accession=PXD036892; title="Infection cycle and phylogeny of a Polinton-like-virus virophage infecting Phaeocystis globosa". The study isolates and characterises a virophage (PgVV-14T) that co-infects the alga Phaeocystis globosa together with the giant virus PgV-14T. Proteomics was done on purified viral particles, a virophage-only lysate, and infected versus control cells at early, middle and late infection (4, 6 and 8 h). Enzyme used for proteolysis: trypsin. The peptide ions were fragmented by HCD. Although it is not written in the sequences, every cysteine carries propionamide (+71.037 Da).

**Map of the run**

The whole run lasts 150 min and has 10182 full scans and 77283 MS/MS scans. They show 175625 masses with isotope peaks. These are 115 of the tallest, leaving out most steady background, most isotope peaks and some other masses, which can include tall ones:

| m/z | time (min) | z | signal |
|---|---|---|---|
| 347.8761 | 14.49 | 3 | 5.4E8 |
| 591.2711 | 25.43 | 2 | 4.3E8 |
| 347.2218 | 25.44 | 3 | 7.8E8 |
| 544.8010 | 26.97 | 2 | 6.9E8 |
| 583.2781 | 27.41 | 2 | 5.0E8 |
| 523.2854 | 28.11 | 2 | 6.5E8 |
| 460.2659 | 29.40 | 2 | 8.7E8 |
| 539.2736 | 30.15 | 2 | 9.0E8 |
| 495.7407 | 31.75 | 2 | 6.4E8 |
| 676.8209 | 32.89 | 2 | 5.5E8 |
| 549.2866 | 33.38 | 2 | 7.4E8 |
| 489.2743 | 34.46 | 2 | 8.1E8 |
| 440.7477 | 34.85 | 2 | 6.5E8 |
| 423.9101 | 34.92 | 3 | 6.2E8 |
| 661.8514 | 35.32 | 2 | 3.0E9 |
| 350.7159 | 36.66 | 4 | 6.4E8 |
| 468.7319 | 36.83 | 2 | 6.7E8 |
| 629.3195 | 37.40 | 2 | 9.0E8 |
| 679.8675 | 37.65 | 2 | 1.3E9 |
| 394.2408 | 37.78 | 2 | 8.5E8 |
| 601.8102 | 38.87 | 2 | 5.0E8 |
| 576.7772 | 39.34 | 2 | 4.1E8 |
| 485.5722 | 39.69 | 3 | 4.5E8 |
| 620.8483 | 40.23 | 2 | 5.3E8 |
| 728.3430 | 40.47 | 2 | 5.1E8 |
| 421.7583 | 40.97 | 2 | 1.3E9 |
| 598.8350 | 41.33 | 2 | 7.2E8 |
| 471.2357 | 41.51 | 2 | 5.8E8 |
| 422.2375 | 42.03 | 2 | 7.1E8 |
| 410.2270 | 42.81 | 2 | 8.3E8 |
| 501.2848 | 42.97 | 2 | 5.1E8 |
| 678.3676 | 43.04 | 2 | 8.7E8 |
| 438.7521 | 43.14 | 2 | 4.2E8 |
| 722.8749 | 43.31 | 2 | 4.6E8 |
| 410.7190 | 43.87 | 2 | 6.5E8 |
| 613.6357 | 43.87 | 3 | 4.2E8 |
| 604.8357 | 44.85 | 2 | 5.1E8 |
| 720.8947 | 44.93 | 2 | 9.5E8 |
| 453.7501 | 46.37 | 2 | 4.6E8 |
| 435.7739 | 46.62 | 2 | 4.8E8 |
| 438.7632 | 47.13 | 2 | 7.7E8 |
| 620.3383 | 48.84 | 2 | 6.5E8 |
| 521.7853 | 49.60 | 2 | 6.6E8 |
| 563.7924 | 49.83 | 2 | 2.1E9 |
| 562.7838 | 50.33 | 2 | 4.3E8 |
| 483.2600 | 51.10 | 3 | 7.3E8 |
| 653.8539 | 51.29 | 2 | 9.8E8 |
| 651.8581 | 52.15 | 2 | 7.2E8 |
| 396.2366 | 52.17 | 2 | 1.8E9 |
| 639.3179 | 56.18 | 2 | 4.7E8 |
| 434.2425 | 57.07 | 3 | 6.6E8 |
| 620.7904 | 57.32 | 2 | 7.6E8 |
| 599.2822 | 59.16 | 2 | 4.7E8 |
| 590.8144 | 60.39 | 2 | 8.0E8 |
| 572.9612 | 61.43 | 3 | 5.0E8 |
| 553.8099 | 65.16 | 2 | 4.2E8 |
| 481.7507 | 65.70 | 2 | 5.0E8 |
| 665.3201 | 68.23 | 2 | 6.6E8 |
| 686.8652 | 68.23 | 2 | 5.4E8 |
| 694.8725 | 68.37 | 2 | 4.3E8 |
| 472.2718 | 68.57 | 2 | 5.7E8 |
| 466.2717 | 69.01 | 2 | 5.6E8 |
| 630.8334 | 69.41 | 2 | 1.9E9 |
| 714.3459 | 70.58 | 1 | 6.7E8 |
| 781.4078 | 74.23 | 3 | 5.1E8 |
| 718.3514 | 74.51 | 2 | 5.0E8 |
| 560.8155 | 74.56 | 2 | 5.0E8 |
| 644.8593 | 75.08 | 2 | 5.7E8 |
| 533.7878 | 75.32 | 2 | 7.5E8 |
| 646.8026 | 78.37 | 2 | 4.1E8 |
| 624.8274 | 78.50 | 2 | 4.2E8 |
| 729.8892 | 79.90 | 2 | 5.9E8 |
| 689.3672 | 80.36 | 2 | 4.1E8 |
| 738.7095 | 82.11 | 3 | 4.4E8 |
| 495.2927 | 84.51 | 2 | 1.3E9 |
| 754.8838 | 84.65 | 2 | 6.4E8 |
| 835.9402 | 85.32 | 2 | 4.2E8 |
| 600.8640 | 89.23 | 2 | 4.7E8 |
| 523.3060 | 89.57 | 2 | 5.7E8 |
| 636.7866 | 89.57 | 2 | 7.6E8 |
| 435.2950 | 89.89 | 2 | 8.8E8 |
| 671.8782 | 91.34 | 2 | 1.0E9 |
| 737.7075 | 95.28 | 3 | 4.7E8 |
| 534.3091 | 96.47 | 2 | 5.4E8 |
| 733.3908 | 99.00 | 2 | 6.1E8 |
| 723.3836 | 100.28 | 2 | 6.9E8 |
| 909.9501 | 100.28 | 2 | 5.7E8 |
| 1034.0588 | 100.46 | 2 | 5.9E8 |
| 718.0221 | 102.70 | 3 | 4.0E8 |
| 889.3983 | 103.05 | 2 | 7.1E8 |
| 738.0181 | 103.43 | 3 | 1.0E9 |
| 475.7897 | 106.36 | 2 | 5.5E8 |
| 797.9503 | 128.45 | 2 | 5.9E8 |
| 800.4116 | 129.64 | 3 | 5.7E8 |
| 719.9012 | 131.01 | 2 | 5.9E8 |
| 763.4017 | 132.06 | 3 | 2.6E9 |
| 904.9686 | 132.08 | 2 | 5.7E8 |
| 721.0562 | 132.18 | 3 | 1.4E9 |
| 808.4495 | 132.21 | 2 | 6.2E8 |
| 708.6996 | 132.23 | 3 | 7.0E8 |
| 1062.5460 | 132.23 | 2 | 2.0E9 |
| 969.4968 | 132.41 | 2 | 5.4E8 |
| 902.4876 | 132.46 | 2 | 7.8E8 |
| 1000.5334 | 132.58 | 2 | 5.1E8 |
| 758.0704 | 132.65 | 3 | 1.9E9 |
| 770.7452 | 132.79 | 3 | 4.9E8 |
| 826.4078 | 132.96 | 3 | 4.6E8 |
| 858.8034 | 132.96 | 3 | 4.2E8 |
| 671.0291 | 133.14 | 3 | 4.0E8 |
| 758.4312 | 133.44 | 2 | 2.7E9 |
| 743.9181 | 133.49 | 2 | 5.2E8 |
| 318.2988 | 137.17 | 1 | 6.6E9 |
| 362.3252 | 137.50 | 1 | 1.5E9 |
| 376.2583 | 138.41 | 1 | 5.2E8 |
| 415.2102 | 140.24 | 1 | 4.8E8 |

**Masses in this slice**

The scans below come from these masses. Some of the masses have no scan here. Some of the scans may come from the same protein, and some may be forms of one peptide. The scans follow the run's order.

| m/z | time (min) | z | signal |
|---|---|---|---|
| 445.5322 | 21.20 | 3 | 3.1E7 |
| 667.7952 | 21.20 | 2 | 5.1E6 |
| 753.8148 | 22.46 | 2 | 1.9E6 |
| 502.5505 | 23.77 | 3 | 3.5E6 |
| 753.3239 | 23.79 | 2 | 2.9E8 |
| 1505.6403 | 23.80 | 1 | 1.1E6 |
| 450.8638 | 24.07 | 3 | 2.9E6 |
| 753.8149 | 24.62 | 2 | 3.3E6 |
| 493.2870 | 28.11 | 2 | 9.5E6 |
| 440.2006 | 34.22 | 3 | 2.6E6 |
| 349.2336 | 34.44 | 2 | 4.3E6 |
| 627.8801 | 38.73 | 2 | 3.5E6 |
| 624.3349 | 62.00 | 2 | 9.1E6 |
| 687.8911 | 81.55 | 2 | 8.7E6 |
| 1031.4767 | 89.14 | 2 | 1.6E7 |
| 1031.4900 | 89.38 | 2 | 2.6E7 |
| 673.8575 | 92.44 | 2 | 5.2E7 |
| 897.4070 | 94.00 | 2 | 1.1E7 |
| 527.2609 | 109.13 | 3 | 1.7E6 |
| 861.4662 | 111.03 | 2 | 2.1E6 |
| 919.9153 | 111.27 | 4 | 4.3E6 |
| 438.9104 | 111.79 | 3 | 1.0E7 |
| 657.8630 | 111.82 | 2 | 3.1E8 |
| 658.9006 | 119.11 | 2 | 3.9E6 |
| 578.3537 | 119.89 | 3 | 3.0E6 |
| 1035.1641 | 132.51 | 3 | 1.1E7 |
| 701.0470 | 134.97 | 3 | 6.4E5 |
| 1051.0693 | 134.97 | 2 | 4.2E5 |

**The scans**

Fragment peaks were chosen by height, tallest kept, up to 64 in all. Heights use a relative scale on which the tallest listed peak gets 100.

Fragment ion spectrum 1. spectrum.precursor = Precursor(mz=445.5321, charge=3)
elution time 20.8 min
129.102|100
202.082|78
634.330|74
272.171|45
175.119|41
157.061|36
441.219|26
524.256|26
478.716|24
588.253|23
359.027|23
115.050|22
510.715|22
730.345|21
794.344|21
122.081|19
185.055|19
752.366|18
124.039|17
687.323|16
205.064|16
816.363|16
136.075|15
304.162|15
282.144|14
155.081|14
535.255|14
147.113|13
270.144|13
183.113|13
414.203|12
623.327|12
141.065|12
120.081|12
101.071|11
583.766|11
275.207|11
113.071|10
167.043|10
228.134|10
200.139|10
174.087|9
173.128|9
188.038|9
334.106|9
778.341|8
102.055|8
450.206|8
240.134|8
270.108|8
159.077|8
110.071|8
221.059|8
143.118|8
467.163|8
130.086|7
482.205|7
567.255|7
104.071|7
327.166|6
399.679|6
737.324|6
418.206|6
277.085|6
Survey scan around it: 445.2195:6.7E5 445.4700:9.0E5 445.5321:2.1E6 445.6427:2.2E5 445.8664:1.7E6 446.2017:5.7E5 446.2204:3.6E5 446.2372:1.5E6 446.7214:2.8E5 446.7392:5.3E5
Rank 1: SNLGM[+15.9949]EVM[+15.9949]HER - very high
Annotated peaks:
m/z 175.12: y1
m/z 304.16: y2
m/z 441.22: y3
m/z 588.25: y4
m/z 687.32: y5
m/z 816.36: y6
m/z 482.21: y7^2
m/z 510.72: y8^2
m/z 567.26: y9^2
m/z 202.08: b2
m/z 524.26: y4-CH4SO
m/z 623.33: y5-CH4SO
m/z 752.37: y6-CH4SO
m/z 399.68: y6-H2O^2
m/z 450.21: y7-CH4SO^2
m/z 478.72: y8-CH4SO^2
m/z 535.26: y9-CH4SO^2
m/z 185.06: b2-NH3
m/z 174.09: a2
m/z 334.11: internal GM[+15.9949]E
m/z 102.06: immonium E
m/z 110.07: immonium H

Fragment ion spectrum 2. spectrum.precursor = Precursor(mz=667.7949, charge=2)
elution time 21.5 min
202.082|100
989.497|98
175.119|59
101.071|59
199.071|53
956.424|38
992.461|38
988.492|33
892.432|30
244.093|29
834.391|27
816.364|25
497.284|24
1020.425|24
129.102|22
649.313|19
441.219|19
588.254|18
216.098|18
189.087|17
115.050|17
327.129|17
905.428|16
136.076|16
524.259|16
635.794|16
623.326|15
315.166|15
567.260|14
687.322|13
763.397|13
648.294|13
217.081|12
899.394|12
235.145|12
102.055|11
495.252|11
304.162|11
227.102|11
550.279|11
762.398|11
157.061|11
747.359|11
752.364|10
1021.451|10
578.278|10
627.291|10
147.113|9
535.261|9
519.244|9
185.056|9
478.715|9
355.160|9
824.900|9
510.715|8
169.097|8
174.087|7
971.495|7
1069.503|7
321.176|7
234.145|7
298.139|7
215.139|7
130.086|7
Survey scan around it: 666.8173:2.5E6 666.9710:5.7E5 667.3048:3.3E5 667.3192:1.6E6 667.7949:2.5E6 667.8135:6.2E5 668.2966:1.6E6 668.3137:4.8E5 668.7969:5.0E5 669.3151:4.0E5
The same neutral mass as scan 1, at another charge. The peaks in common include that scan's y1, y2, y3, y4, y5, y6, y8^2 and y9^2.
Rank 1: SNLGM[+15.9949]EVM[+15.9949]HER - very high
Annotated peaks:
m/z 175.12: y1
m/z 304.16: y2
m/z 441.22: y3
m/z 588.25: y4
m/z 687.32: y5
m/z 816.36: y6
m/z 1020.43: y8
m/z 510.72: y8^2
m/z 567.26: y9^2
m/z 202.08: b2
m/z 315.17: b3
m/z 524.26: y4-CH4SO
m/z 623.33: y5-CH4SO
m/z 752.36: y6-CH4SO
m/z 956.42: y8-CH4SO
m/z 478.72: y8-CH4SO^2
m/z 1069.50: y9-CH4SO
m/z 535.26: y9-CH4SO^2
m/z 185.06: b2-NH3
m/z 298.14: b3-NH3
m/z 355.16: b4-NH3
m/z 174.09: a2
m/z 635.79: parent-CH4SO^2
m/z 102.06: immonium E

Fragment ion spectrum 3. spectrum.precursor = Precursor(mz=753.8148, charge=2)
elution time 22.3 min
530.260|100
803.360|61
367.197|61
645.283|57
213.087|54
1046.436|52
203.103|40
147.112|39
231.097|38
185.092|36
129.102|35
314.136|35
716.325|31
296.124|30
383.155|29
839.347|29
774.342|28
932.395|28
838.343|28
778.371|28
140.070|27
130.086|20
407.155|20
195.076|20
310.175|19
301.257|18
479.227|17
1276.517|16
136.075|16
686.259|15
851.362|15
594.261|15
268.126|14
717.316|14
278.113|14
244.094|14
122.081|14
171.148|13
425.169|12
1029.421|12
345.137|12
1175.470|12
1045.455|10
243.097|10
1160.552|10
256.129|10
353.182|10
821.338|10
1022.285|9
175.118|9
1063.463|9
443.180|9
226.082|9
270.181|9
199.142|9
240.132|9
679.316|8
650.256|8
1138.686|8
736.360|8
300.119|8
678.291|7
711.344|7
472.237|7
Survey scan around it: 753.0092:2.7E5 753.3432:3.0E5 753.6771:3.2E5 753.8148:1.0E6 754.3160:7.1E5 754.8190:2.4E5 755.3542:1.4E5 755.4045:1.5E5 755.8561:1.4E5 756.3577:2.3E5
Rank 1: ETTENESAN[+0.9840]YGYK - very high
Annotated peaks:
m/z 147.11: y1
m/z 310.18: y2
m/z 367.20: y3
m/z 530.26: y4
m/z 645.28: y5
m/z 716.33: y6
m/z 803.36: y7
m/z 932.40: y8
m/z 1046.44: y9
m/z 1175.47: y10
m/z 1276.52: y11
m/z 231.10: b2
m/z 129.10: y1-H2O
m/z 130.09: y1-NH3
m/z 1029.42: y9-NH3
m/z 213.09: b2-H2O
m/z 314.14: b3-H2O
m/z 443.18: b4-H2O
m/z 686.26: b6-H2O
m/z 203.10: a2
m/z 226.08: internal EN-H2O
m/z 244.09: internal EN
m/z 345.14: internal TEN
m/z 407.16: internal AN[+0.9840]YG
m/z 136.08: immonium Y

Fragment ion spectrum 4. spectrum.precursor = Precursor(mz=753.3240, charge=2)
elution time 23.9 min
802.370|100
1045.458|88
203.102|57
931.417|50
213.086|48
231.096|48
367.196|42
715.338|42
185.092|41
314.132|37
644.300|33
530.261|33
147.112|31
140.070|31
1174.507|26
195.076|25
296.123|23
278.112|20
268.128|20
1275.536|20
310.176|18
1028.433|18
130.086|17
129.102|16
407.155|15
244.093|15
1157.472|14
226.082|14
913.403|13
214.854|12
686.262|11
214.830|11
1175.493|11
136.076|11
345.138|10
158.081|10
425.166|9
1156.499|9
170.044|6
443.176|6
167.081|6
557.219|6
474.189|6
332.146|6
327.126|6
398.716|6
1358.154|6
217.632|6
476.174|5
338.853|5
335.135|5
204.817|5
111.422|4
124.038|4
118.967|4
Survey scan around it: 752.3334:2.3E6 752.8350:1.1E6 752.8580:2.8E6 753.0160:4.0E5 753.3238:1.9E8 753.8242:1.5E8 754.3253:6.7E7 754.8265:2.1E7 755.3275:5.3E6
Compared with scan 3, this peptide measures about 0.98 Da lighter. Recurring here: that scan's b2, y1, y2, y3 and y4. Moved by the same mass: scan 3's y5 to 644.30, y6 to 715.34, y7 to 802.37, y8 to 931.42, y9 to 1045.46.
Rank 1: ETTENESANYGYK - very high
Annotated peaks:
m/z 147.11: y1
m/z 310.18: y2
m/z 367.20: y3
m/z 530.26: y4
m/z 644.30: y5
m/z 715.34: y6
m/z 802.37: y7
m/z 931.42: y8
m/z 1045.46: y9
m/z 1174.51: y10
m/z 1275.54: y11
m/z 231.10: b2
m/z 332.15: b3
m/z 129.10: y1-H2O
m/z 130.09: y1-NH3
m/z 913.40: y8-H2O
m/z 1028.43: y9-NH3
m/z 1156.50: y10-H2O
m/z 1157.47: y10-NH3
m/z 213.09: b2-H2O
m/z 314.13: b3-H2O
m/z 443.18: b4-H2O
m/z 557.22: b5-H2O
m/z 686.26: b6-H2O
m/z 203.10: a2
m/z 226.08: internal EN-H2O
m/z 244.09: internal EN
m/z 278.11: internal NY
m/z 327.13: internal TEN-H2O
m/z 335.14: internal NYG
m/z 345.14: internal TEN
m/z 136.08: immonium Y

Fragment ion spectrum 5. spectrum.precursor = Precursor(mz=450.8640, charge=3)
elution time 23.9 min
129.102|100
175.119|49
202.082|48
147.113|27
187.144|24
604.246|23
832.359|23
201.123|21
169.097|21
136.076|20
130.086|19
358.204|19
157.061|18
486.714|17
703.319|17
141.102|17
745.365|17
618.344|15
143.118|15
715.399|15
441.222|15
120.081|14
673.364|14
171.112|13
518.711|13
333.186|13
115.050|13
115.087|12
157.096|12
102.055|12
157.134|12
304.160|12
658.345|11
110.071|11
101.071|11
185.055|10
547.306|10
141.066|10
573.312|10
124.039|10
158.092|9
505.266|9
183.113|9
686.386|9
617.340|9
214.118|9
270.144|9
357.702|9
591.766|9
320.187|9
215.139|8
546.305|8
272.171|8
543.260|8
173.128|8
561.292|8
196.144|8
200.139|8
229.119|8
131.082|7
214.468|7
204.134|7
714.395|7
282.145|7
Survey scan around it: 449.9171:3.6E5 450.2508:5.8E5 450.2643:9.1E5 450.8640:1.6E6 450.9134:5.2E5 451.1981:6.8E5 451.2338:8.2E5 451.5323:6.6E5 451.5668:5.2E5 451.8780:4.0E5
Compared with scan 2, this peptide measures about 15.99 Da heavier. The peaks in common include scan 2's b2, y1, y2 and y3. Shifted by that mass, divided by the ion's charge: scan 2's y4 to 604.25, y5 to 703.32, y6 to 832.36, y8^2 to 518.71.
Rank 1: SNLGM[+15.9949]EVM[+31.9898]HER - high
Annotated peaks:
m/z 175.12: y1
m/z 304.16: y2
m/z 441.22: y3
m/z 604.25: y4
m/z 703.32: y5
m/z 832.36: y6
m/z 518.71: y8^2
m/z 202.08: b2
m/z 158.09: y1-NH3
m/z 486.71: y8-CH4SO^2
m/z 185.06: b2-NH3
m/z 102.06: immonium E
m/z 110.07: immonium H

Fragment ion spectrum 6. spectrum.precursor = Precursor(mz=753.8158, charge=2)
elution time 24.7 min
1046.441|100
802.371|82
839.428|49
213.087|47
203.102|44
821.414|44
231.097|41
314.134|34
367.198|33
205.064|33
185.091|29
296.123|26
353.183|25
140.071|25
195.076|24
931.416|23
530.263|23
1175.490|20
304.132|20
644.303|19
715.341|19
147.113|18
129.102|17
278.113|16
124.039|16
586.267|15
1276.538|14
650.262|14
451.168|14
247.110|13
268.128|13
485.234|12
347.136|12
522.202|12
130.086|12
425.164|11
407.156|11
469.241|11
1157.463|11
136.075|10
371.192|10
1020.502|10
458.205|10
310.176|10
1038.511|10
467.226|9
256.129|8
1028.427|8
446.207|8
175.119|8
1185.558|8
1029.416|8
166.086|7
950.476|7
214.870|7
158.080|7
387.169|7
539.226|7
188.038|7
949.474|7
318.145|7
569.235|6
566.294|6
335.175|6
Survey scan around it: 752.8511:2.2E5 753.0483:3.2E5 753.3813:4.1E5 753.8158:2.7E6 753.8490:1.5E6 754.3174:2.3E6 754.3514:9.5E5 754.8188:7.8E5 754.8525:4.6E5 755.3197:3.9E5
Same precursor as scan 3, but 2 min later. A modification may sit on another residue here, which would move the fragments between the two sites. The peaks in common include scan 3's b2, y1, y2, y3, y4, y9, y10 and y11.
Rank 1: ETTEN[+0.9840]ESANYGYK - very high
Annotated peaks:
m/z 147.11: y1
m/z 310.18: y2
m/z 367.20: y3
m/z 530.26: y4
m/z 644.30: y5
m/z 715.34: y6
m/z 802.37: y7
m/z 931.42: y8
m/z 1046.44: y9
m/z 1175.49: y10
m/z 1276.54: y11
m/z 231.10: b2
m/z 129.10: y1-H2O
m/z 130.09: y1-NH3
m/z 1028.43: y9-H2O
m/z 1029.42: y9-NH3
m/z 213.09: b2-H2O
m/z 314.13: b3-H2O
m/z 203.10: a2
m/z 278.11: internal NY
m/z 136.08: immonium Y

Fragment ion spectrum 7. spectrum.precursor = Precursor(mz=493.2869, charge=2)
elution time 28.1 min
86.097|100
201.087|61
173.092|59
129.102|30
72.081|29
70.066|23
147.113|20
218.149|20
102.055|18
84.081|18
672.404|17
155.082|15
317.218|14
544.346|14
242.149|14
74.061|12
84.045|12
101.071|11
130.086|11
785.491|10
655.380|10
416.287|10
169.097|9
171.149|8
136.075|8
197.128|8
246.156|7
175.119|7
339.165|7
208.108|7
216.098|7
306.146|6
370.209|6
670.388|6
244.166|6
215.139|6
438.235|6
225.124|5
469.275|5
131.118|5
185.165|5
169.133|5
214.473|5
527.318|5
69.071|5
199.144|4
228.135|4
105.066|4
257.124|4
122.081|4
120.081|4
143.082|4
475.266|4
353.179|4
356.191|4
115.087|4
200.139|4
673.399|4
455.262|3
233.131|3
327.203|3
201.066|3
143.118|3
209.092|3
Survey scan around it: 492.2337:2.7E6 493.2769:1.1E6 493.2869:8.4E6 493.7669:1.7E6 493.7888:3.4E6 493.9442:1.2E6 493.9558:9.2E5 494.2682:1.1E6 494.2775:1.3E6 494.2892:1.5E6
Rank 1: AEIQQVVAK - very high
Annotated peaks:
m/z 147.11: y1
m/z 218.15: y2
m/z 317.22: y3
m/z 416.29: y4
m/z 544.35: y5
m/z 672.40: y6
m/z 785.49: y7
m/z 201.09: b2
m/z 129.10: y1-H2O
m/z 130.09: y1-NH3
m/z 200.14: y2-H2O
m/z 527.32: y5-NH3
m/z 655.38: y6-NH3
m/z 173.09: a2
m/z 171.15: internal VV-CO
m/z 199.14: internal VV
m/z 228.14: internal QV
m/z 242.15: internal IQ
m/z 257.12: internal QQ
m/z 327.20: internal QVV
m/z 356.19: internal QQV
m/z 370.21: internal IQQ
m/z 455.26: internal QQVV
m/z 469.28: internal IQQV
m/z 72.08: immonium V
m/z 84.05: immonium E-H2O
m/z 84.08: immonium K-NH3
m/z 86.10: immonium L/I
m/z 101.07: immonium Q
m/z 102.06: immonium E

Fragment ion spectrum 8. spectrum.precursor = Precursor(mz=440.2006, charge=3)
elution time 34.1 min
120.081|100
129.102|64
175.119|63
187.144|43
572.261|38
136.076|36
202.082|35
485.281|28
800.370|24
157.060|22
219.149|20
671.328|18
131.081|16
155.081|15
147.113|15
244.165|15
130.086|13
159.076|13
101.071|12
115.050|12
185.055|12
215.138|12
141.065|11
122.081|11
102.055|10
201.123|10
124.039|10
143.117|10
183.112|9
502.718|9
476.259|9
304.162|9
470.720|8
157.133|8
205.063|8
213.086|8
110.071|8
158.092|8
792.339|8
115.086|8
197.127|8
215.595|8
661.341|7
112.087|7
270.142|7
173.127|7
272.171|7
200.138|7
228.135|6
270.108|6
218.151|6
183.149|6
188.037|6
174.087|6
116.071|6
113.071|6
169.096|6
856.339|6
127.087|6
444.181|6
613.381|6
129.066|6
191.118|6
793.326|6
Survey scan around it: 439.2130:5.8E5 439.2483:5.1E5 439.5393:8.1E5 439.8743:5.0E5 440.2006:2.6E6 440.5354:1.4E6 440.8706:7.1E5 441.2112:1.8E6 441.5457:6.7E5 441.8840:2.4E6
Relative to scan 1, the neutral mass is about 15.99 Da lighter. Shared peaks include scan 1's b2, y1 and y2. Shifted by that mass, divided by the ion's charge: scan 1's y4 to 572.26, y5 to 671.33, y6 to 800.37, y8^2 to 502.72.
Rank 1: SNLGM[+15.9949]EVMHER - very high
Annotated peaks:
m/z 175.12: y1
m/z 304.16: y2
m/z 572.26: y4
m/z 671.33: y5
m/z 800.37: y6
m/z 502.72: y8^2
m/z 202.08: b2
m/z 158.09: y1-NH3
m/z 470.72: y8-CH4SO^2
m/z 185.06: b2-NH3
m/z 174.09: a2
m/z 102.06: immonium E
m/z 110.07: immonium H
m/z 112.09: immonium R-NH3

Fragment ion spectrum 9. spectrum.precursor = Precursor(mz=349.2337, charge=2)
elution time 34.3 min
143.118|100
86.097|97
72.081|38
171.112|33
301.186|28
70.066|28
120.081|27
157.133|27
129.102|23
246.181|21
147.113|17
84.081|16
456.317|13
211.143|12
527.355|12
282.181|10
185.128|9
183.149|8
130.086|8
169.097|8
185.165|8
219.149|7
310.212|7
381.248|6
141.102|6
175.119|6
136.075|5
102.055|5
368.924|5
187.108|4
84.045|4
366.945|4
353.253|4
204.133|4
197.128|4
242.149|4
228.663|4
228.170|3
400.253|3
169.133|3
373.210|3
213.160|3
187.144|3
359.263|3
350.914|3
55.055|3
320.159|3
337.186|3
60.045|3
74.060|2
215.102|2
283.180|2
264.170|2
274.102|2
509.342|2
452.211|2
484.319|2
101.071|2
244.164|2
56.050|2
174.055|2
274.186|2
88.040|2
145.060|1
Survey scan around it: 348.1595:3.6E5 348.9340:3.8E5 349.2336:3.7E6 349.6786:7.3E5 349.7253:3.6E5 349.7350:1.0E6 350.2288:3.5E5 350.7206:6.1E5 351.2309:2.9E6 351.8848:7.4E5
Rank 1: ALLVPGK - moderate
Annotated peaks:
m/z 147.11: y1
m/z 204.13: y2
m/z 301.19: y3
m/z 400.25: y4
m/z 185.13: b2
m/z 129.10: y1-H2O
m/z 130.09: y1-NH3
m/z 187.11: y2-NH3
m/z 157.13: a2
m/z 310.21: internal LVP
m/z 70.07: immonium P
m/z 72.08: immonium V
m/z 84.08: immonium K-NH3
m/z 86.10: immonium L/I

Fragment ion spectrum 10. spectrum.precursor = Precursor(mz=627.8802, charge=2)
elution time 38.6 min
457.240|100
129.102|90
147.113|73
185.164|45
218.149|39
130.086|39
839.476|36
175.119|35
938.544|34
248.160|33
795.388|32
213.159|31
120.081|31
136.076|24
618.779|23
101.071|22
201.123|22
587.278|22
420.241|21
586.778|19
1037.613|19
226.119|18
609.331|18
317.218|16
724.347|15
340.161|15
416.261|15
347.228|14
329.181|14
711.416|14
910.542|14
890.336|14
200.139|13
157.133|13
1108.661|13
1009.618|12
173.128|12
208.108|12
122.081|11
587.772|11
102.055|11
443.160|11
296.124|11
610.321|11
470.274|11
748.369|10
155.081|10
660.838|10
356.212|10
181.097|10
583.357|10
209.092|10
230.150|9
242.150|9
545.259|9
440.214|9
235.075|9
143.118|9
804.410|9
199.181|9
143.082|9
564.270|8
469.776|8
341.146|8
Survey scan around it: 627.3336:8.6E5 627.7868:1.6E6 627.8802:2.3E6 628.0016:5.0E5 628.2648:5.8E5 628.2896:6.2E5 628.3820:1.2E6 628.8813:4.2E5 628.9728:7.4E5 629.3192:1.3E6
Against scan 7, this peptide measures about 269.19 Da heavier. The peaks in common include scan 7's y1, y2 and y3. Moved by the same mass: scan 7's b2 to 470.27 (b4 here).
Rank 1: IRAEIQQVVAK - very high
Annotated peaks:
m/z 147.11: y1
m/z 218.15: y2
m/z 317.22: y3
m/z 470.27: b4
m/z 583.36: b5
m/z 711.42: b6
m/z 356.21: b6^2
m/z 839.48: b7
m/z 420.24: b7^2
m/z 938.54: b8
m/z 469.78: b8^2
m/z 1037.61: b9
m/z 129.10: y1-H2O
m/z 130.09: y1-NH3
m/z 200.14: y2-H2O
m/z 201.12: y2-NH3
m/z 1009.62: a9
m/z 101.07: immonium Q
m/z 102.06: immonium E

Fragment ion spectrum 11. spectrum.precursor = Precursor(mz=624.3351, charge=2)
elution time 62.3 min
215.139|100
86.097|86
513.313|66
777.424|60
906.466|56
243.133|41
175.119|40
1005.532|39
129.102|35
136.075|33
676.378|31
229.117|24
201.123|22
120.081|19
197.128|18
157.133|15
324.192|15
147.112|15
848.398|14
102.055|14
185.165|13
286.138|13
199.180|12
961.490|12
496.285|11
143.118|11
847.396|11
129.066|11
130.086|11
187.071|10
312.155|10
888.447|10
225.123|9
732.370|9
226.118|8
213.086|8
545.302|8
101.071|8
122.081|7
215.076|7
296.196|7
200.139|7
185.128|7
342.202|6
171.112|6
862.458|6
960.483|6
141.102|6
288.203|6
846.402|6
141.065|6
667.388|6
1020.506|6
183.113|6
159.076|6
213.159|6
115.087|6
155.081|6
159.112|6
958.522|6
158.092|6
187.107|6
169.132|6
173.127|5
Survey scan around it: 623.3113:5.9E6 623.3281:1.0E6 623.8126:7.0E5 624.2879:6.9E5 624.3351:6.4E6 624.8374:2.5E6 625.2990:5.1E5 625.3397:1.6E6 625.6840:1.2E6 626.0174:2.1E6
Rank 1: EIVETYPQLR - very high
Annotated peaks:
m/z 175.12: y1
m/z 288.20: y2
m/z 513.31: y4
m/z 676.38: y5
m/z 777.42: y6
m/z 906.47: y7
m/z 1005.53: y8
m/z 243.13: b2
m/z 342.20: b3
m/z 158.09: y1-NH3
m/z 496.29: y4-NH3
m/z 225.12: b2-H2O
m/z 324.19: b3-H2O
m/z 102.06: a1
m/z 215.14: a2
m/z 185.17: internal IV-CO
m/z 201.12: internal VE-CO
m/z 213.16: internal IV
m/z 226.12: internal PQ
m/z 229.12: internal VE
m/z 86.10: immonium L/I
m/z 101.07: immonium Q
m/z 136.08: immonium Y

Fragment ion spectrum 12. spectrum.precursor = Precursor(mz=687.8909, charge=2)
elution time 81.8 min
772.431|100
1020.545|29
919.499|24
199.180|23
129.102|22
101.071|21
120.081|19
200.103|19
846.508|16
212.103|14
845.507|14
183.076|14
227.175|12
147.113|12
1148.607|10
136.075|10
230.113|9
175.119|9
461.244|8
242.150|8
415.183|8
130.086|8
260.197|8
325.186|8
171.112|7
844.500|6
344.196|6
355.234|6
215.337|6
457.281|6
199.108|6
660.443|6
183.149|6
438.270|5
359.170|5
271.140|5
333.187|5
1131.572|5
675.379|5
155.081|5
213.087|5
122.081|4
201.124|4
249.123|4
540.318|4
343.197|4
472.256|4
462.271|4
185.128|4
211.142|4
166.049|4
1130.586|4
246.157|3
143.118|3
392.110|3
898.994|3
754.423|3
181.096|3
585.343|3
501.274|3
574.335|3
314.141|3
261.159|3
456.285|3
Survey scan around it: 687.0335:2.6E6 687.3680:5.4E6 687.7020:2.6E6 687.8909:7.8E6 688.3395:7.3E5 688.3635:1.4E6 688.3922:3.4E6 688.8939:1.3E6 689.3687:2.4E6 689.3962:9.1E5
Rank 1: LLQTFPTIQASR - very high
Annotated peaks:
m/z 175.12: y1
m/z 333.19: y3
m/z 461.24: y4
m/z 574.34: y5
m/z 675.38: y6
m/z 772.43: y7
m/z 919.50: y8
m/z 1020.55: y9
m/z 1148.61: y10
m/z 227.18: b2
m/z 355.23: b3
m/z 456.29: b4
m/z 754.42: y7-H2O
m/z 1130.59: y10-H2O
m/z 1131.57: y10-NH3
m/z 438.27: b4-H2O
m/z 585.34: b5-H2O
m/z 199.18: a2
m/z 171.11: internal PT-CO
m/z 181.10: internal PT-H2O
m/z 199.11: internal PT
m/z 200.10: internal QA
m/z 212.10: internal QT-H2O
m/z 230.11: internal QT
m/z 242.15: internal LQ
m/z 249.12: internal TF
m/z 325.19: internal LQT-H2O
m/z 343.20: internal LQT
m/z 101.07: immonium Q
m/z 120.08: immonium F

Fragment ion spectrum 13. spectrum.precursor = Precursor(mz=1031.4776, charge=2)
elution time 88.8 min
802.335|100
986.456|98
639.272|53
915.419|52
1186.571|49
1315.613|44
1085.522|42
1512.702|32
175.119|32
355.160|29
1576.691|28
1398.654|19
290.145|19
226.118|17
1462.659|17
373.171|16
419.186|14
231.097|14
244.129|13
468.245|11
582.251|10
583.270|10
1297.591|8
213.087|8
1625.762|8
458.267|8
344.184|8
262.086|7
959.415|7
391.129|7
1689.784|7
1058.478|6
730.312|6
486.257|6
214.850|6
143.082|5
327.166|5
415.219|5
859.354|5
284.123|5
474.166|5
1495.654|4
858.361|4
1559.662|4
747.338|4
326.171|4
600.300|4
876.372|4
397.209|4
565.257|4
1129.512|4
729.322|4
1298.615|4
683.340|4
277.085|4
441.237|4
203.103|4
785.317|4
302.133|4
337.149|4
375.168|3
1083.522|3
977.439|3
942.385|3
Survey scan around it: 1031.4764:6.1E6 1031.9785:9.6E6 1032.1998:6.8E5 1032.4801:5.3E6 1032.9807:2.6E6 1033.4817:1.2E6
Rank 1: AATELNM[+15.9949]ETVAIYGYEDR - very high
Annotated peaks:
m/z 175.12: y1
m/z 290.15: y2
m/z 419.19: y3
m/z 582.25: y4
m/z 639.27: y5
m/z 802.34: y6
m/z 915.42: y7
m/z 986.46: y8
m/z 1085.52: y9
m/z 1186.57: y10
m/z 1315.61: y11
m/z 1462.66: y12
m/z 1576.69: y13
m/z 1689.78: y14
m/z 143.08: b2
m/z 244.13: b3
m/z 373.17: b4
m/z 486.26: b5
m/z 600.30: b6
m/z 747.34: b7
m/z 876.37: b8
m/z 1398.65: y12-CH4SO
m/z 1512.70: y13-CH4SO
m/z 1559.66: y13-NH3
m/z 226.12: b3-H2O
m/z 355.16: b4-H2O
m/z 468.25: b5-H2O
m/z 583.27: b6-NH3
m/z 729.32: b7-H2O
m/z 730.31: b7-NH3
m/z 858.36: b8-H2O
m/z 859.35: b8-NH3
m/z 959.42: b9-H2O
m/z 1058.48: b10-H2O
m/z 1129.51: b11-H2O
m/z 1625.76: b15-H2O
m/z 203.10: internal TE-CO
m/z 213.09: internal TE-H2O
m/z 231.10: internal TE
m/z 262.09: internal NM[+15.9949]
m/z 277.09: internal M[+15.9949]E
m/z 284.12: internal ATE-H2O
m/z 302.13: internal ATE
m/z 326.17: internal TEL-H2O
m/z 344.18: internal TEL
m/z 375.17: internal LNM[+15.9949]
m/z 391.13: internal NM[+15.9949]E
m/z 415.22: internal ATEL

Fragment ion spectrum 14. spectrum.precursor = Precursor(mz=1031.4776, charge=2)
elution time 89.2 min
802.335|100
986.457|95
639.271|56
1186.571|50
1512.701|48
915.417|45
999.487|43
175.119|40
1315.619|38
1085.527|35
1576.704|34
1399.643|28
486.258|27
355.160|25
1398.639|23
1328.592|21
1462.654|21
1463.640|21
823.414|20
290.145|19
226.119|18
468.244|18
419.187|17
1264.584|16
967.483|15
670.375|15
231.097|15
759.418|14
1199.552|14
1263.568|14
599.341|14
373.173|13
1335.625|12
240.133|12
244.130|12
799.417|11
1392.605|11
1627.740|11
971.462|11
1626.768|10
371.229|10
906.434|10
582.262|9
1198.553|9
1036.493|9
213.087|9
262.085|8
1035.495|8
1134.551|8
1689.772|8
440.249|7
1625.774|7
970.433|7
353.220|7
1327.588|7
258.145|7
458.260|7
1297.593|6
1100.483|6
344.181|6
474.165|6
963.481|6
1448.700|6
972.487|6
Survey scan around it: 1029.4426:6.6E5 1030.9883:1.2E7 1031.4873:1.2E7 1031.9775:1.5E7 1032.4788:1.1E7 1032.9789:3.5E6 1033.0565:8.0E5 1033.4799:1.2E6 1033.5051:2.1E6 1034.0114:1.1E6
The same precursor as scan 13 and at about the same time. Shared peaks include scan 13's y7, y8, y9, y10, y11, y12, y13 and y14.
Rank 1: AATELNM[+15.9949]ETVAIYGYEDR - very high
Annotated peaks:
m/z 175.12: y1
m/z 290.15: y2
m/z 419.19: y3
m/z 582.26: y4
m/z 639.27: y5
m/z 802.34: y6
m/z 915.42: y7
m/z 986.46: y8
m/z 1085.53: y9
m/z 1186.57: y10
m/z 1315.62: y11
m/z 1462.65: y12
m/z 1576.70: y13
m/z 1689.77: y14
m/z 244.13: b3
m/z 373.17: b4
m/z 486.26: b5
m/z 1297.59: y11-H2O
m/z 1512.70: y13-CH4SO
m/z 226.12: b3-H2O
m/z 355.16: b4-H2O
m/z 468.24: b5-H2O
m/z 1625.77: b15-H2O
m/z 458.26: a5
m/z 213.09: internal TE-H2O
m/z 231.10: internal TE
m/z 262.09: internal NM[+15.9949]
m/z 344.18: internal TEL
m/z 1626.77: b15-H2O M+1

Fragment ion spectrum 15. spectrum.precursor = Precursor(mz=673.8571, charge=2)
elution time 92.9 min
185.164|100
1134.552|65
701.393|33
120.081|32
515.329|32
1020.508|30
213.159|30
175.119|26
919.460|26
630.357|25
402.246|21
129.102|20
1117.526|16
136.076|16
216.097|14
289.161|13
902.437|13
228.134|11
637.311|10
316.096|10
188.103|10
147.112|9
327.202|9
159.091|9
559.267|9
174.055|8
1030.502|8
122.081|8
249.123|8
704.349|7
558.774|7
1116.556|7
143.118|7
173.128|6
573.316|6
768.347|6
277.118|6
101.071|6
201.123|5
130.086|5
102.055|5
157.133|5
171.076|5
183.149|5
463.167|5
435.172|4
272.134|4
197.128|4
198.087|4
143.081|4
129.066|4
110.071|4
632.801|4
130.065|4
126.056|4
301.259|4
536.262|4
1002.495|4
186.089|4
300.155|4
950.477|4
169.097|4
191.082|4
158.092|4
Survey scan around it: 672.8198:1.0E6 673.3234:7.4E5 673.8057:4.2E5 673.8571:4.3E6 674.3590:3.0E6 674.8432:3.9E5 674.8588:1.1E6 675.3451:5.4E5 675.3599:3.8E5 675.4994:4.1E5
Rank 1: VINTW[+31.9898]ADILNR - high
Annotated peaks:
m/z 175.12: y1
m/z 289.16: y2
m/z 402.25: y3
m/z 515.33: y4
m/z 630.36: y5
m/z 701.39: y6
m/z 919.46: y7
m/z 1020.51: y8
m/z 1134.55: y9
m/z 213.16: b2
m/z 327.20: b3
m/z 158.09: y1-NH3
m/z 272.13: y2-NH3
m/z 902.44: y7-NH3
m/z 1002.50: y8-H2O
m/z 1117.53: y9-NH3
m/z 558.77: y9-H2O^2
m/z 559.27: y9-NH3^2
m/z 185.16: a2
m/z 188.10: internal NT-CO
m/z 198.09: internal NT-H2O
m/z 216.10: internal NT
m/z 228.13: internal IN
m/z 300.16: internal ADI
m/z 159.09: immonium W

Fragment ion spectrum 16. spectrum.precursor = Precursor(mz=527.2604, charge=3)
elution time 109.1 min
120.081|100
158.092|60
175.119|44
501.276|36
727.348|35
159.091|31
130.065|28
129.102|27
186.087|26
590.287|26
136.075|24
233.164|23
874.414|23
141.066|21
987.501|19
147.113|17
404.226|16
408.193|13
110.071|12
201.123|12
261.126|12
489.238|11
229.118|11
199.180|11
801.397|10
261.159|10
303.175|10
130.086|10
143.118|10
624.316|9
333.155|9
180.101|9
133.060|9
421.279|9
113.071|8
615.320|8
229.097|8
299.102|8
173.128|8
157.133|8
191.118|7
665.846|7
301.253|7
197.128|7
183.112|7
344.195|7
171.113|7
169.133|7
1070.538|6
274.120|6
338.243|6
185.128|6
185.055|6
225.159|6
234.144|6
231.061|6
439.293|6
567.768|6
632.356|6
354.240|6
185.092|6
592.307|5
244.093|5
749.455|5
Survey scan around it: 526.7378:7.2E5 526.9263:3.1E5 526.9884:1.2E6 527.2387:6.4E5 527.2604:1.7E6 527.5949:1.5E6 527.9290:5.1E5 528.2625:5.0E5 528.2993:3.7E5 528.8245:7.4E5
Rank 1: NAFLM[+15.9949]LFHTAQDR - very high
Annotated peaks:
m/z 175.12: y1
m/z 489.24: y4
m/z 590.29: y5
m/z 727.35: y6
m/z 874.41: y7
m/z 987.50: y8
m/z 567.77: y9^2
m/z 624.32: y10^2
m/z 186.09: b2
m/z 333.16: b3
m/z 1070.54: y9-CH4SO
m/z 158.09: a2
m/z 233.16: internal FL-CO
m/z 244.09: internal QD
m/z 261.13: internal LM[+15.9949]
m/z 261.16: internal FL
m/z 408.19: internal FLM[+15.9949]
m/z 110.07: immonium H
m/z 120.08: immonium F

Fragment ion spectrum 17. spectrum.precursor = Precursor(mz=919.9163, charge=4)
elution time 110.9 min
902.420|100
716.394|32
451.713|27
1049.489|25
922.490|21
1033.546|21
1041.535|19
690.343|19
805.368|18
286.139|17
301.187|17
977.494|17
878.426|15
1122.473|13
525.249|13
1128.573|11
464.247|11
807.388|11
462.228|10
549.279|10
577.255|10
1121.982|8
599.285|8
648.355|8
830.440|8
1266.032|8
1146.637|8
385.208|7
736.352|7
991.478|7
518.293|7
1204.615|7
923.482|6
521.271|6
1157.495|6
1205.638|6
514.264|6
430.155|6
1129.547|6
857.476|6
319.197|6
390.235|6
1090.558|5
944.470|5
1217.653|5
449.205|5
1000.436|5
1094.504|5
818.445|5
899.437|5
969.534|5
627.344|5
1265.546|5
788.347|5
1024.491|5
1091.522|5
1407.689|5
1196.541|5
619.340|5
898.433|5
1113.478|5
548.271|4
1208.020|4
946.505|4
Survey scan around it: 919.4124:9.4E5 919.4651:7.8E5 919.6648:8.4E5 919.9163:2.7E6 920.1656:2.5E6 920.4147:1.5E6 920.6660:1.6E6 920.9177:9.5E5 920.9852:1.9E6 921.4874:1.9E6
Rank 1: ETTENESANYGYKFGQEEETYNIVAAHGYFGR via the M+2 peak - high
Annotated peaks:
m/z 599.29: y5
m/z 736.35: y6
m/z 807.39: y7
m/z 878.43: y8
m/z 977.49: y9
m/z 1204.62: y11
m/z 1094.50: y19^2
m/z 525.25: y4-NH3

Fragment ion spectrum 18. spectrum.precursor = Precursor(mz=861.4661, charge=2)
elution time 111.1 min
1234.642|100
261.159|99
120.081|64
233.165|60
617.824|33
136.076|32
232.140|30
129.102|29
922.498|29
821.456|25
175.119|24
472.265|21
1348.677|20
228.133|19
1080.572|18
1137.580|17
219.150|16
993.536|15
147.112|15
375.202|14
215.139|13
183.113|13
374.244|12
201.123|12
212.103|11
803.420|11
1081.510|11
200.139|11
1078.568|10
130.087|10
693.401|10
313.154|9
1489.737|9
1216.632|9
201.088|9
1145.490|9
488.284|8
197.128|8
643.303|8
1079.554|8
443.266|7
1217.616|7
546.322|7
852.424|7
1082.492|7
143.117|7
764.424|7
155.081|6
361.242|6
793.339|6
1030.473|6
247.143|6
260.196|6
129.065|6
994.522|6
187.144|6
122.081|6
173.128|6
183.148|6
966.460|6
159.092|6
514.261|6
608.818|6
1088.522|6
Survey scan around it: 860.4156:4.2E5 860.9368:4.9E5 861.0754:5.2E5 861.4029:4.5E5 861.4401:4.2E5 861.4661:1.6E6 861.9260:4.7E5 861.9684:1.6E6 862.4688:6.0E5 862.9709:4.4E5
Rank 1: LFINPGSATGAFNATLK - very high
Annotated peaks:
m/z 147.11: y1
m/z 260.20: y2
m/z 361.24: y3
m/z 546.32: y5
m/z 693.40: y6
m/z 764.42: y7
m/z 821.46: y8
m/z 922.50: y9
m/z 993.54: y10
m/z 1080.57: y11
m/z 1137.58: y12
m/z 1234.64: y13
m/z 617.82: y13^2
m/z 1348.68: y14
m/z 261.16: b2
m/z 374.24: b3
m/z 488.28: b4
m/z 129.10: y1-H2O
m/z 130.09: y1-NH3
m/z 1216.63: y13-H2O
m/z 1217.62: y13-NH3
m/z 608.82: y13-H2O^2
m/z 233.17: a2
m/z 129.07: internal GA
m/z 155.08: internal PG
m/z 187.14: internal TL-CO
m/z 197.13: internal TL-H2O
m/z 200.14: internal IN-CO
m/z 212.10: internal NP
m/z 215.14: internal TL
m/z 228.13: internal IN
m/z 375.20: internal FIN
m/z 120.08: immonium F

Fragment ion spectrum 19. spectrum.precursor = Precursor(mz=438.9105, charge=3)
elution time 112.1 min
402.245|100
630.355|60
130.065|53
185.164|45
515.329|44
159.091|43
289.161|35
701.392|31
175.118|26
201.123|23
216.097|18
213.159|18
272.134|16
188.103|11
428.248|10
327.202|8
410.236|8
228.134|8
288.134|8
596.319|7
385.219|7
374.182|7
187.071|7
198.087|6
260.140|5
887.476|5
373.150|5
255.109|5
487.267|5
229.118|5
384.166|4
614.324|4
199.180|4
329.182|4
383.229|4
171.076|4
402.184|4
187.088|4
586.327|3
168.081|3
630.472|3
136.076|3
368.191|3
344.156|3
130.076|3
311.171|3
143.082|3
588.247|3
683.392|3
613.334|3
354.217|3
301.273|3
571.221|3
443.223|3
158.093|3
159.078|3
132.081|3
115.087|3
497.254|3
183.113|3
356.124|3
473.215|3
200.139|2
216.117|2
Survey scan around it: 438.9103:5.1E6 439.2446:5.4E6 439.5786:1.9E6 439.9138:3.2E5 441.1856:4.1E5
Relative to scan 15, this peptide measures about 31.99 Da lighter. Shared peaks include that scan's b2, b3, y1, y2, y3, y4, y5 and y6. Shifted by that mass: scan 15's y7 to 887.48.
Rank 1: VINTWADILNR - very high
Annotated peaks:
m/z 175.12: y1
m/z 289.16: y2
m/z 402.25: y3
m/z 515.33: y4
m/z 630.36: y5
m/z 701.39: y6
m/z 887.48: y7
m/z 368.19: y9^3
m/z 213.16: b2
m/z 327.20: b3
m/z 428.25: b4
m/z 614.32: b5
m/z 158.09: y1-NH3
m/z 272.13: y2-NH3
m/z 385.22: y3-NH3
m/z 613.33: y5-NH3
m/z 410.24: b4-H2O
m/z 596.32: b5-H2O
m/z 185.16: a2
m/z 159.08: internal AD-CO
m/z 187.07: internal AD
m/z 188.10: internal NT-CO
m/z 198.09: internal NT-H2O
m/z 200.14: internal IN-CO
m/z 201.12: internal DI-CO
m/z 216.10: internal NT
m/z 228.13: internal IN
m/z 229.12: internal DI
m/z 260.14: internal TW-CO
m/z 288.13: internal TW
m/z 311.17: internal INT-H2O
m/z 329.18: internal INT
m/z 373.15: internal WAD
m/z 473.22: internal NTWA
m/z 159.09: immonium W

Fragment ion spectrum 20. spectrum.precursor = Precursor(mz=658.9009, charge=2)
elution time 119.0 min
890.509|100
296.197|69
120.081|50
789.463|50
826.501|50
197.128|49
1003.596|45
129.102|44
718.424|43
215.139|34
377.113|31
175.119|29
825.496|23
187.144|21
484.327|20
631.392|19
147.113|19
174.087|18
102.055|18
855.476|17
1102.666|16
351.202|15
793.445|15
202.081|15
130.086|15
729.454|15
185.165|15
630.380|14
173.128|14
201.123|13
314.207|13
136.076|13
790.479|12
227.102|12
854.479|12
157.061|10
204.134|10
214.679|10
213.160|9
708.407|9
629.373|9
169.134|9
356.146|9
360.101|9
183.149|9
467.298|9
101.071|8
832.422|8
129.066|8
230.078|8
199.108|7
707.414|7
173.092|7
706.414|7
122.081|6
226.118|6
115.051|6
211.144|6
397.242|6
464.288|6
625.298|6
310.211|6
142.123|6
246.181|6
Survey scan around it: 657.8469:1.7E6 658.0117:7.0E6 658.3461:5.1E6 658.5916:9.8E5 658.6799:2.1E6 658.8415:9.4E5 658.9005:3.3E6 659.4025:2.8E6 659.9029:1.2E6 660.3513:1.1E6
Rank 1: LTVLTASFPVIR - very high
Annotated peaks:
m/z 175.12: y1
m/z 484.33: y4
m/z 631.39: y5
m/z 718.42: y6
m/z 789.46: y7
m/z 890.51: y8
m/z 1003.60: y9
m/z 1102.67: y10
m/z 215.14: b2
m/z 314.21: b3
m/z 467.30: y4-NH3
m/z 351.20: y6-NH3^2
m/z 197.13: b2-H2O
m/z 296.20: b3-H2O
m/z 187.14: a2
m/z 173.09: internal TA
m/z 173.13: internal TV-CO
m/z 185.17: internal VL-CO
m/z 201.12: internal TV
m/z 213.16: internal VL
m/z 310.21: internal PVI
m/z 120.08: immonium F

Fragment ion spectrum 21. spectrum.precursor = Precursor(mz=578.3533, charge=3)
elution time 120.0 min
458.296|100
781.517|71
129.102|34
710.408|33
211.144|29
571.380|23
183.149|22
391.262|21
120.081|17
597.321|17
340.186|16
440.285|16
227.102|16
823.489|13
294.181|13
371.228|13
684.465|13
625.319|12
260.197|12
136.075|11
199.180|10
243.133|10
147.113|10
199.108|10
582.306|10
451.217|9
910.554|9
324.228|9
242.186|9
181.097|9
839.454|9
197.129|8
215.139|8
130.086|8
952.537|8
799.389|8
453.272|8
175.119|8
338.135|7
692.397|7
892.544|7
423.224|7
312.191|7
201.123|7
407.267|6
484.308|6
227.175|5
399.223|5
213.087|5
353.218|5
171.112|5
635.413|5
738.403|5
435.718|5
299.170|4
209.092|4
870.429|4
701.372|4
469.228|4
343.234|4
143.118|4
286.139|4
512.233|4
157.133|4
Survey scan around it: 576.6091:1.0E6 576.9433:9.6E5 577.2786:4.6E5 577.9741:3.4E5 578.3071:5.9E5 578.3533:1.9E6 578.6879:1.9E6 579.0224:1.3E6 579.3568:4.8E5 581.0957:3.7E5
Rank 1: LKEPEILEPLIPTIK - very high
Annotated peaks:
m/z 147.11: y1
m/z 260.20: y2
m/z 458.30: y4
m/z 571.38: y5
m/z 684.47: y6
m/z 781.52: y7
m/z 391.26: y7^2
m/z 910.55: y8
m/z 242.19: b2
m/z 371.23: b3
m/z 597.32: b5
m/z 710.41: b6
m/z 823.49: b7
m/z 952.54: b8
m/z 129.10: y1-H2O
m/z 130.09: y1-NH3
m/z 440.29: y4-H2O
m/z 892.54: y8-H2O
m/z 353.22: b3-H2O
m/z 692.40: b6-H2O
m/z 343.23: a3
m/z 171.11: internal PT-CO
m/z 181.10: internal PT-H2O
m/z 183.15: internal PL-CO
m/z 197.13: internal TI-H2O
m/z 199.11: internal PT
m/z 199.18: internal IL-CO
m/z 209.09: internal EP-H2O
m/z 211.14: internal PL
m/z 215.14: internal TI
m/z 227.10: internal EP
m/z 227.18: internal IL
m/z 243.13: internal EI
m/z 294.18: internal IPT-H2O
m/z 312.19: internal IPT
m/z 324.23: internal PLI
m/z 340.19: internal PEI
m/z 453.27: internal PEIL
m/z 469.23: internal EPEI
m/z 635.41: internal PLIPTI

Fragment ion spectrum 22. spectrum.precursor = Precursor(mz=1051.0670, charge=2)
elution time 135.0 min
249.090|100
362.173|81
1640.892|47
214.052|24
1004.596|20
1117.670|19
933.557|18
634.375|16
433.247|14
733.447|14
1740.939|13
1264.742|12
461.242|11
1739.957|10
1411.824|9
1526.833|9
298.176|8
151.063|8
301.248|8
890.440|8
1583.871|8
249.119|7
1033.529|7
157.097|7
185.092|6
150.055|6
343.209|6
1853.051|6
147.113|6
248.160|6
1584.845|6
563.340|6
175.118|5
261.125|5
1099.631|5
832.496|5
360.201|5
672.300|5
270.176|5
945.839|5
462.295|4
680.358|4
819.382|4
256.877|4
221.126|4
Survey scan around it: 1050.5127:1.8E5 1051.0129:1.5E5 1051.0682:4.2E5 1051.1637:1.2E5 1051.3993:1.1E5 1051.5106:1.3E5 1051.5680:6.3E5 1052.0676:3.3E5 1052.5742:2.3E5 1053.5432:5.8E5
Rank 1: TM[+15.9949]LVGGDFFLATVVATTLTK - very high
Annotated peaks:
m/z 147.11: y1
m/z 248.16: y2
m/z 462.30: y4
m/z 563.34: y5
m/z 634.38: y6
m/z 733.45: y7
m/z 933.56: y9
m/z 1004.60: y10
m/z 1117.67: y11
m/z 1264.74: y12
m/z 1411.82: y13
m/z 1526.83: y14
m/z 1583.87: y15
m/z 1640.89: y16
m/z 1739.96: y17
m/z 1853.05: y18
m/z 249.09: b2
m/z 362.17: b3
m/z 461.24: b4
m/z 185.09: b2-CH4SO
m/z 298.18: b3-CH4SO
m/z 672.30: b7-H2O
m/z 819.38: b8-H2O
m/z 1033.53: b10-CH4SO
m/z 433.25: a4
m/z 157.10: internal VG
m/z 261.13: internal M[+15.9949]L

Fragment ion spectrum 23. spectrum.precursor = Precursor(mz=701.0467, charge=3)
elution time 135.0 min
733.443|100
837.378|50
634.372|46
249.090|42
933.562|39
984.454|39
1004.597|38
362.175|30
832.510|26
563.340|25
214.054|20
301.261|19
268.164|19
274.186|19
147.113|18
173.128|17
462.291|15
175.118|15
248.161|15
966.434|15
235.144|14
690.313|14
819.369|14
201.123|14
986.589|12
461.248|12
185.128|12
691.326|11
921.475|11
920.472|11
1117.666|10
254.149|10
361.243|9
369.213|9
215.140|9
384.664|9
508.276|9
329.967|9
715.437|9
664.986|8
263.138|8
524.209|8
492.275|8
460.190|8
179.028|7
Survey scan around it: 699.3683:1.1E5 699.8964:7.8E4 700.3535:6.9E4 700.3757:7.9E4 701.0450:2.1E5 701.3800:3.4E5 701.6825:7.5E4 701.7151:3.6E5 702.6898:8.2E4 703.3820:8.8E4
Same neutral mass as scan 22, in a different charge state and at about the same time. Recurring here: scan 22's y2, y4, y5, y6, y7, y9, y10 and y11.
Rank 1: TM[+15.9949]LVGGDFFLATVVATTLTK - very high
Annotated peaks:
m/z 147.11: y1
m/z 248.16: y2
m/z 361.24: y3
m/z 462.29: y4
m/z 563.34: y5
m/z 634.37: y6
m/z 733.44: y7
m/z 832.51: y8
m/z 933.56: y9
m/z 1004.60: y10
m/z 1117.67: y11
m/z 249.09: b2
m/z 362.18: b3
m/z 461.25: b4
m/z 690.31: b7
m/z 837.38: b8
m/z 984.45: b9
m/z 715.44: y7-H2O
m/z 986.59: y10-H2O
m/z 819.37: b8-H2O
m/z 966.43: b9-H2O
m/z 173.13: internal TV-CO
m/z 185.13: internal LA
m/z 201.12: internal TV
m/z 215.14: internal TL

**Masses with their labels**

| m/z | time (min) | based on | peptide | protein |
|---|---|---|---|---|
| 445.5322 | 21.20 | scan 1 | SNLGM[+15.9949]EVM[+15.9949]HER | psbA |
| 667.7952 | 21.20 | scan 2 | SNLGM[+15.9949]EVM[+15.9949]HER | psbA |
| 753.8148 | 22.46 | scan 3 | ETTENESAN[+0.9840]YGYK | psbA |
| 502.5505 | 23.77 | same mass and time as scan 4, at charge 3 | ETTENESANYGYK | psbA |
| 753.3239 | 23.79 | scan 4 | ETTENESANYGYK | psbA |
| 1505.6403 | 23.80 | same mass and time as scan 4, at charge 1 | ETTENESANYGYK | psbA |
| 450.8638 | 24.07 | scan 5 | SNLGM[+15.9949]EVM[+31.9898]HER | psbA |
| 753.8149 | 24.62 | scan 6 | ETTEN[+0.9840]ESANYGYK | psbA |
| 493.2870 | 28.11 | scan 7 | AEIQQVVAK | Cell division topological specificity factor (A0A7S0E6J5) |
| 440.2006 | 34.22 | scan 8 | SNLGM[+15.9949]EVMHER | psbA |
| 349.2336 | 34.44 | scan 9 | ALLVPGK (uncertain) | Vacuolar protein sorting-associated protein 29 (A0A7S0HII4), if the peptide is right |
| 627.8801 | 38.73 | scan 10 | IRAEIQQVVAK | Cell division topological specificity factor (A0A7S0E6J5) |
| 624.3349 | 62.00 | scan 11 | EIVETYPQLR | Coatomer subunit beta (A0A7S0HJB8) |
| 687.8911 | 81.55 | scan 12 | LLQTFPTIQASR | Coatomer subunit beta (A0A7S0HJB8) |
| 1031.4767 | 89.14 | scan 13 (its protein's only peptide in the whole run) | AATELNM[+15.9949]ETVAIYGYEDR | Biotin carboxylation domain-containing protein (A0A7S0E5T0) (rests on one peptide) |
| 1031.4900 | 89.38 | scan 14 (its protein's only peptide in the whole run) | AATELNM[+15.9949]ETVAIYGYEDR | Biotin carboxylation domain-containing protein (A0A7S0E5T0) (rests on one peptide) |
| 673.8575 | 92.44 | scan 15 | VINTW[+31.9898]ADILNR | psbA |
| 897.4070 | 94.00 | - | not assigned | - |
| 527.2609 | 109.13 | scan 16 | NAFLM[+15.9949]LFHTAQDR | Coatomer subunit beta (A0A7S0HJB8) |
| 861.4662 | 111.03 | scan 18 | LFINPGSATGAFNATLK | Vacuolar protein sorting-associated protein 29 (A0A7S0HII4) |
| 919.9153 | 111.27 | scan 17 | ETTENESANYGYKFGQEEETYNIVAAHGYFGR via the M+2 peak | psbA |
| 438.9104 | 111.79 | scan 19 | VINTWADILNR | psbA |
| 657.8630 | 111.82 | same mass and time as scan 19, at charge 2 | VINTWADILNR | psbA |
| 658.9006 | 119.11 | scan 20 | LTVLTASFPVIR | Cell division topological specificity factor (A0A7S0E6J5) |
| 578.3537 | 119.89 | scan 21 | LKEPEILEPLIPTIK | Coatomer subunit beta (A0A7S0HJB8) |
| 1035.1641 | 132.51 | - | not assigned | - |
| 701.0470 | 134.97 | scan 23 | TM[+15.9949]LVGGDFFLATVVATTLTK | Coatomer subunit beta (A0A7S0HJB8) |
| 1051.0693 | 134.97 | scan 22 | TM[+15.9949]LVGGDFFLATVVATTLTK | Coatomer subunit beta (A0A7S0HJB8) |

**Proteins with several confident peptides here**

- Scans 1, 2, 3, 4, 5, 6, 8, 15, 17 and 19: 4 peptides of Photosystem II protein D1 (psbA, G9FI60, Phaeocystis antarctica). These scans cover residues 226-257 and 313-334 of its 360 residues.
- Scans 7, 10 and 20: 3 peptides of Cell division topological specificity factor (PANT1444_LOCUS3624, A0A7S0E6J5, Phaeocystis antarctica). These scans cover residues 96-106 and 125-136 of its 154 residues.
- Scans 11, 12, 16, 21, 22 and 23: 5 peptides of Coatomer subunit beta (PANT1444_LOCUS6532, A0A7S0HJB8, Phaeocystis antarctica). These scans cover residues 145-159, 210-222, 441-450, 457-468 and 555-574 of its 962 residues.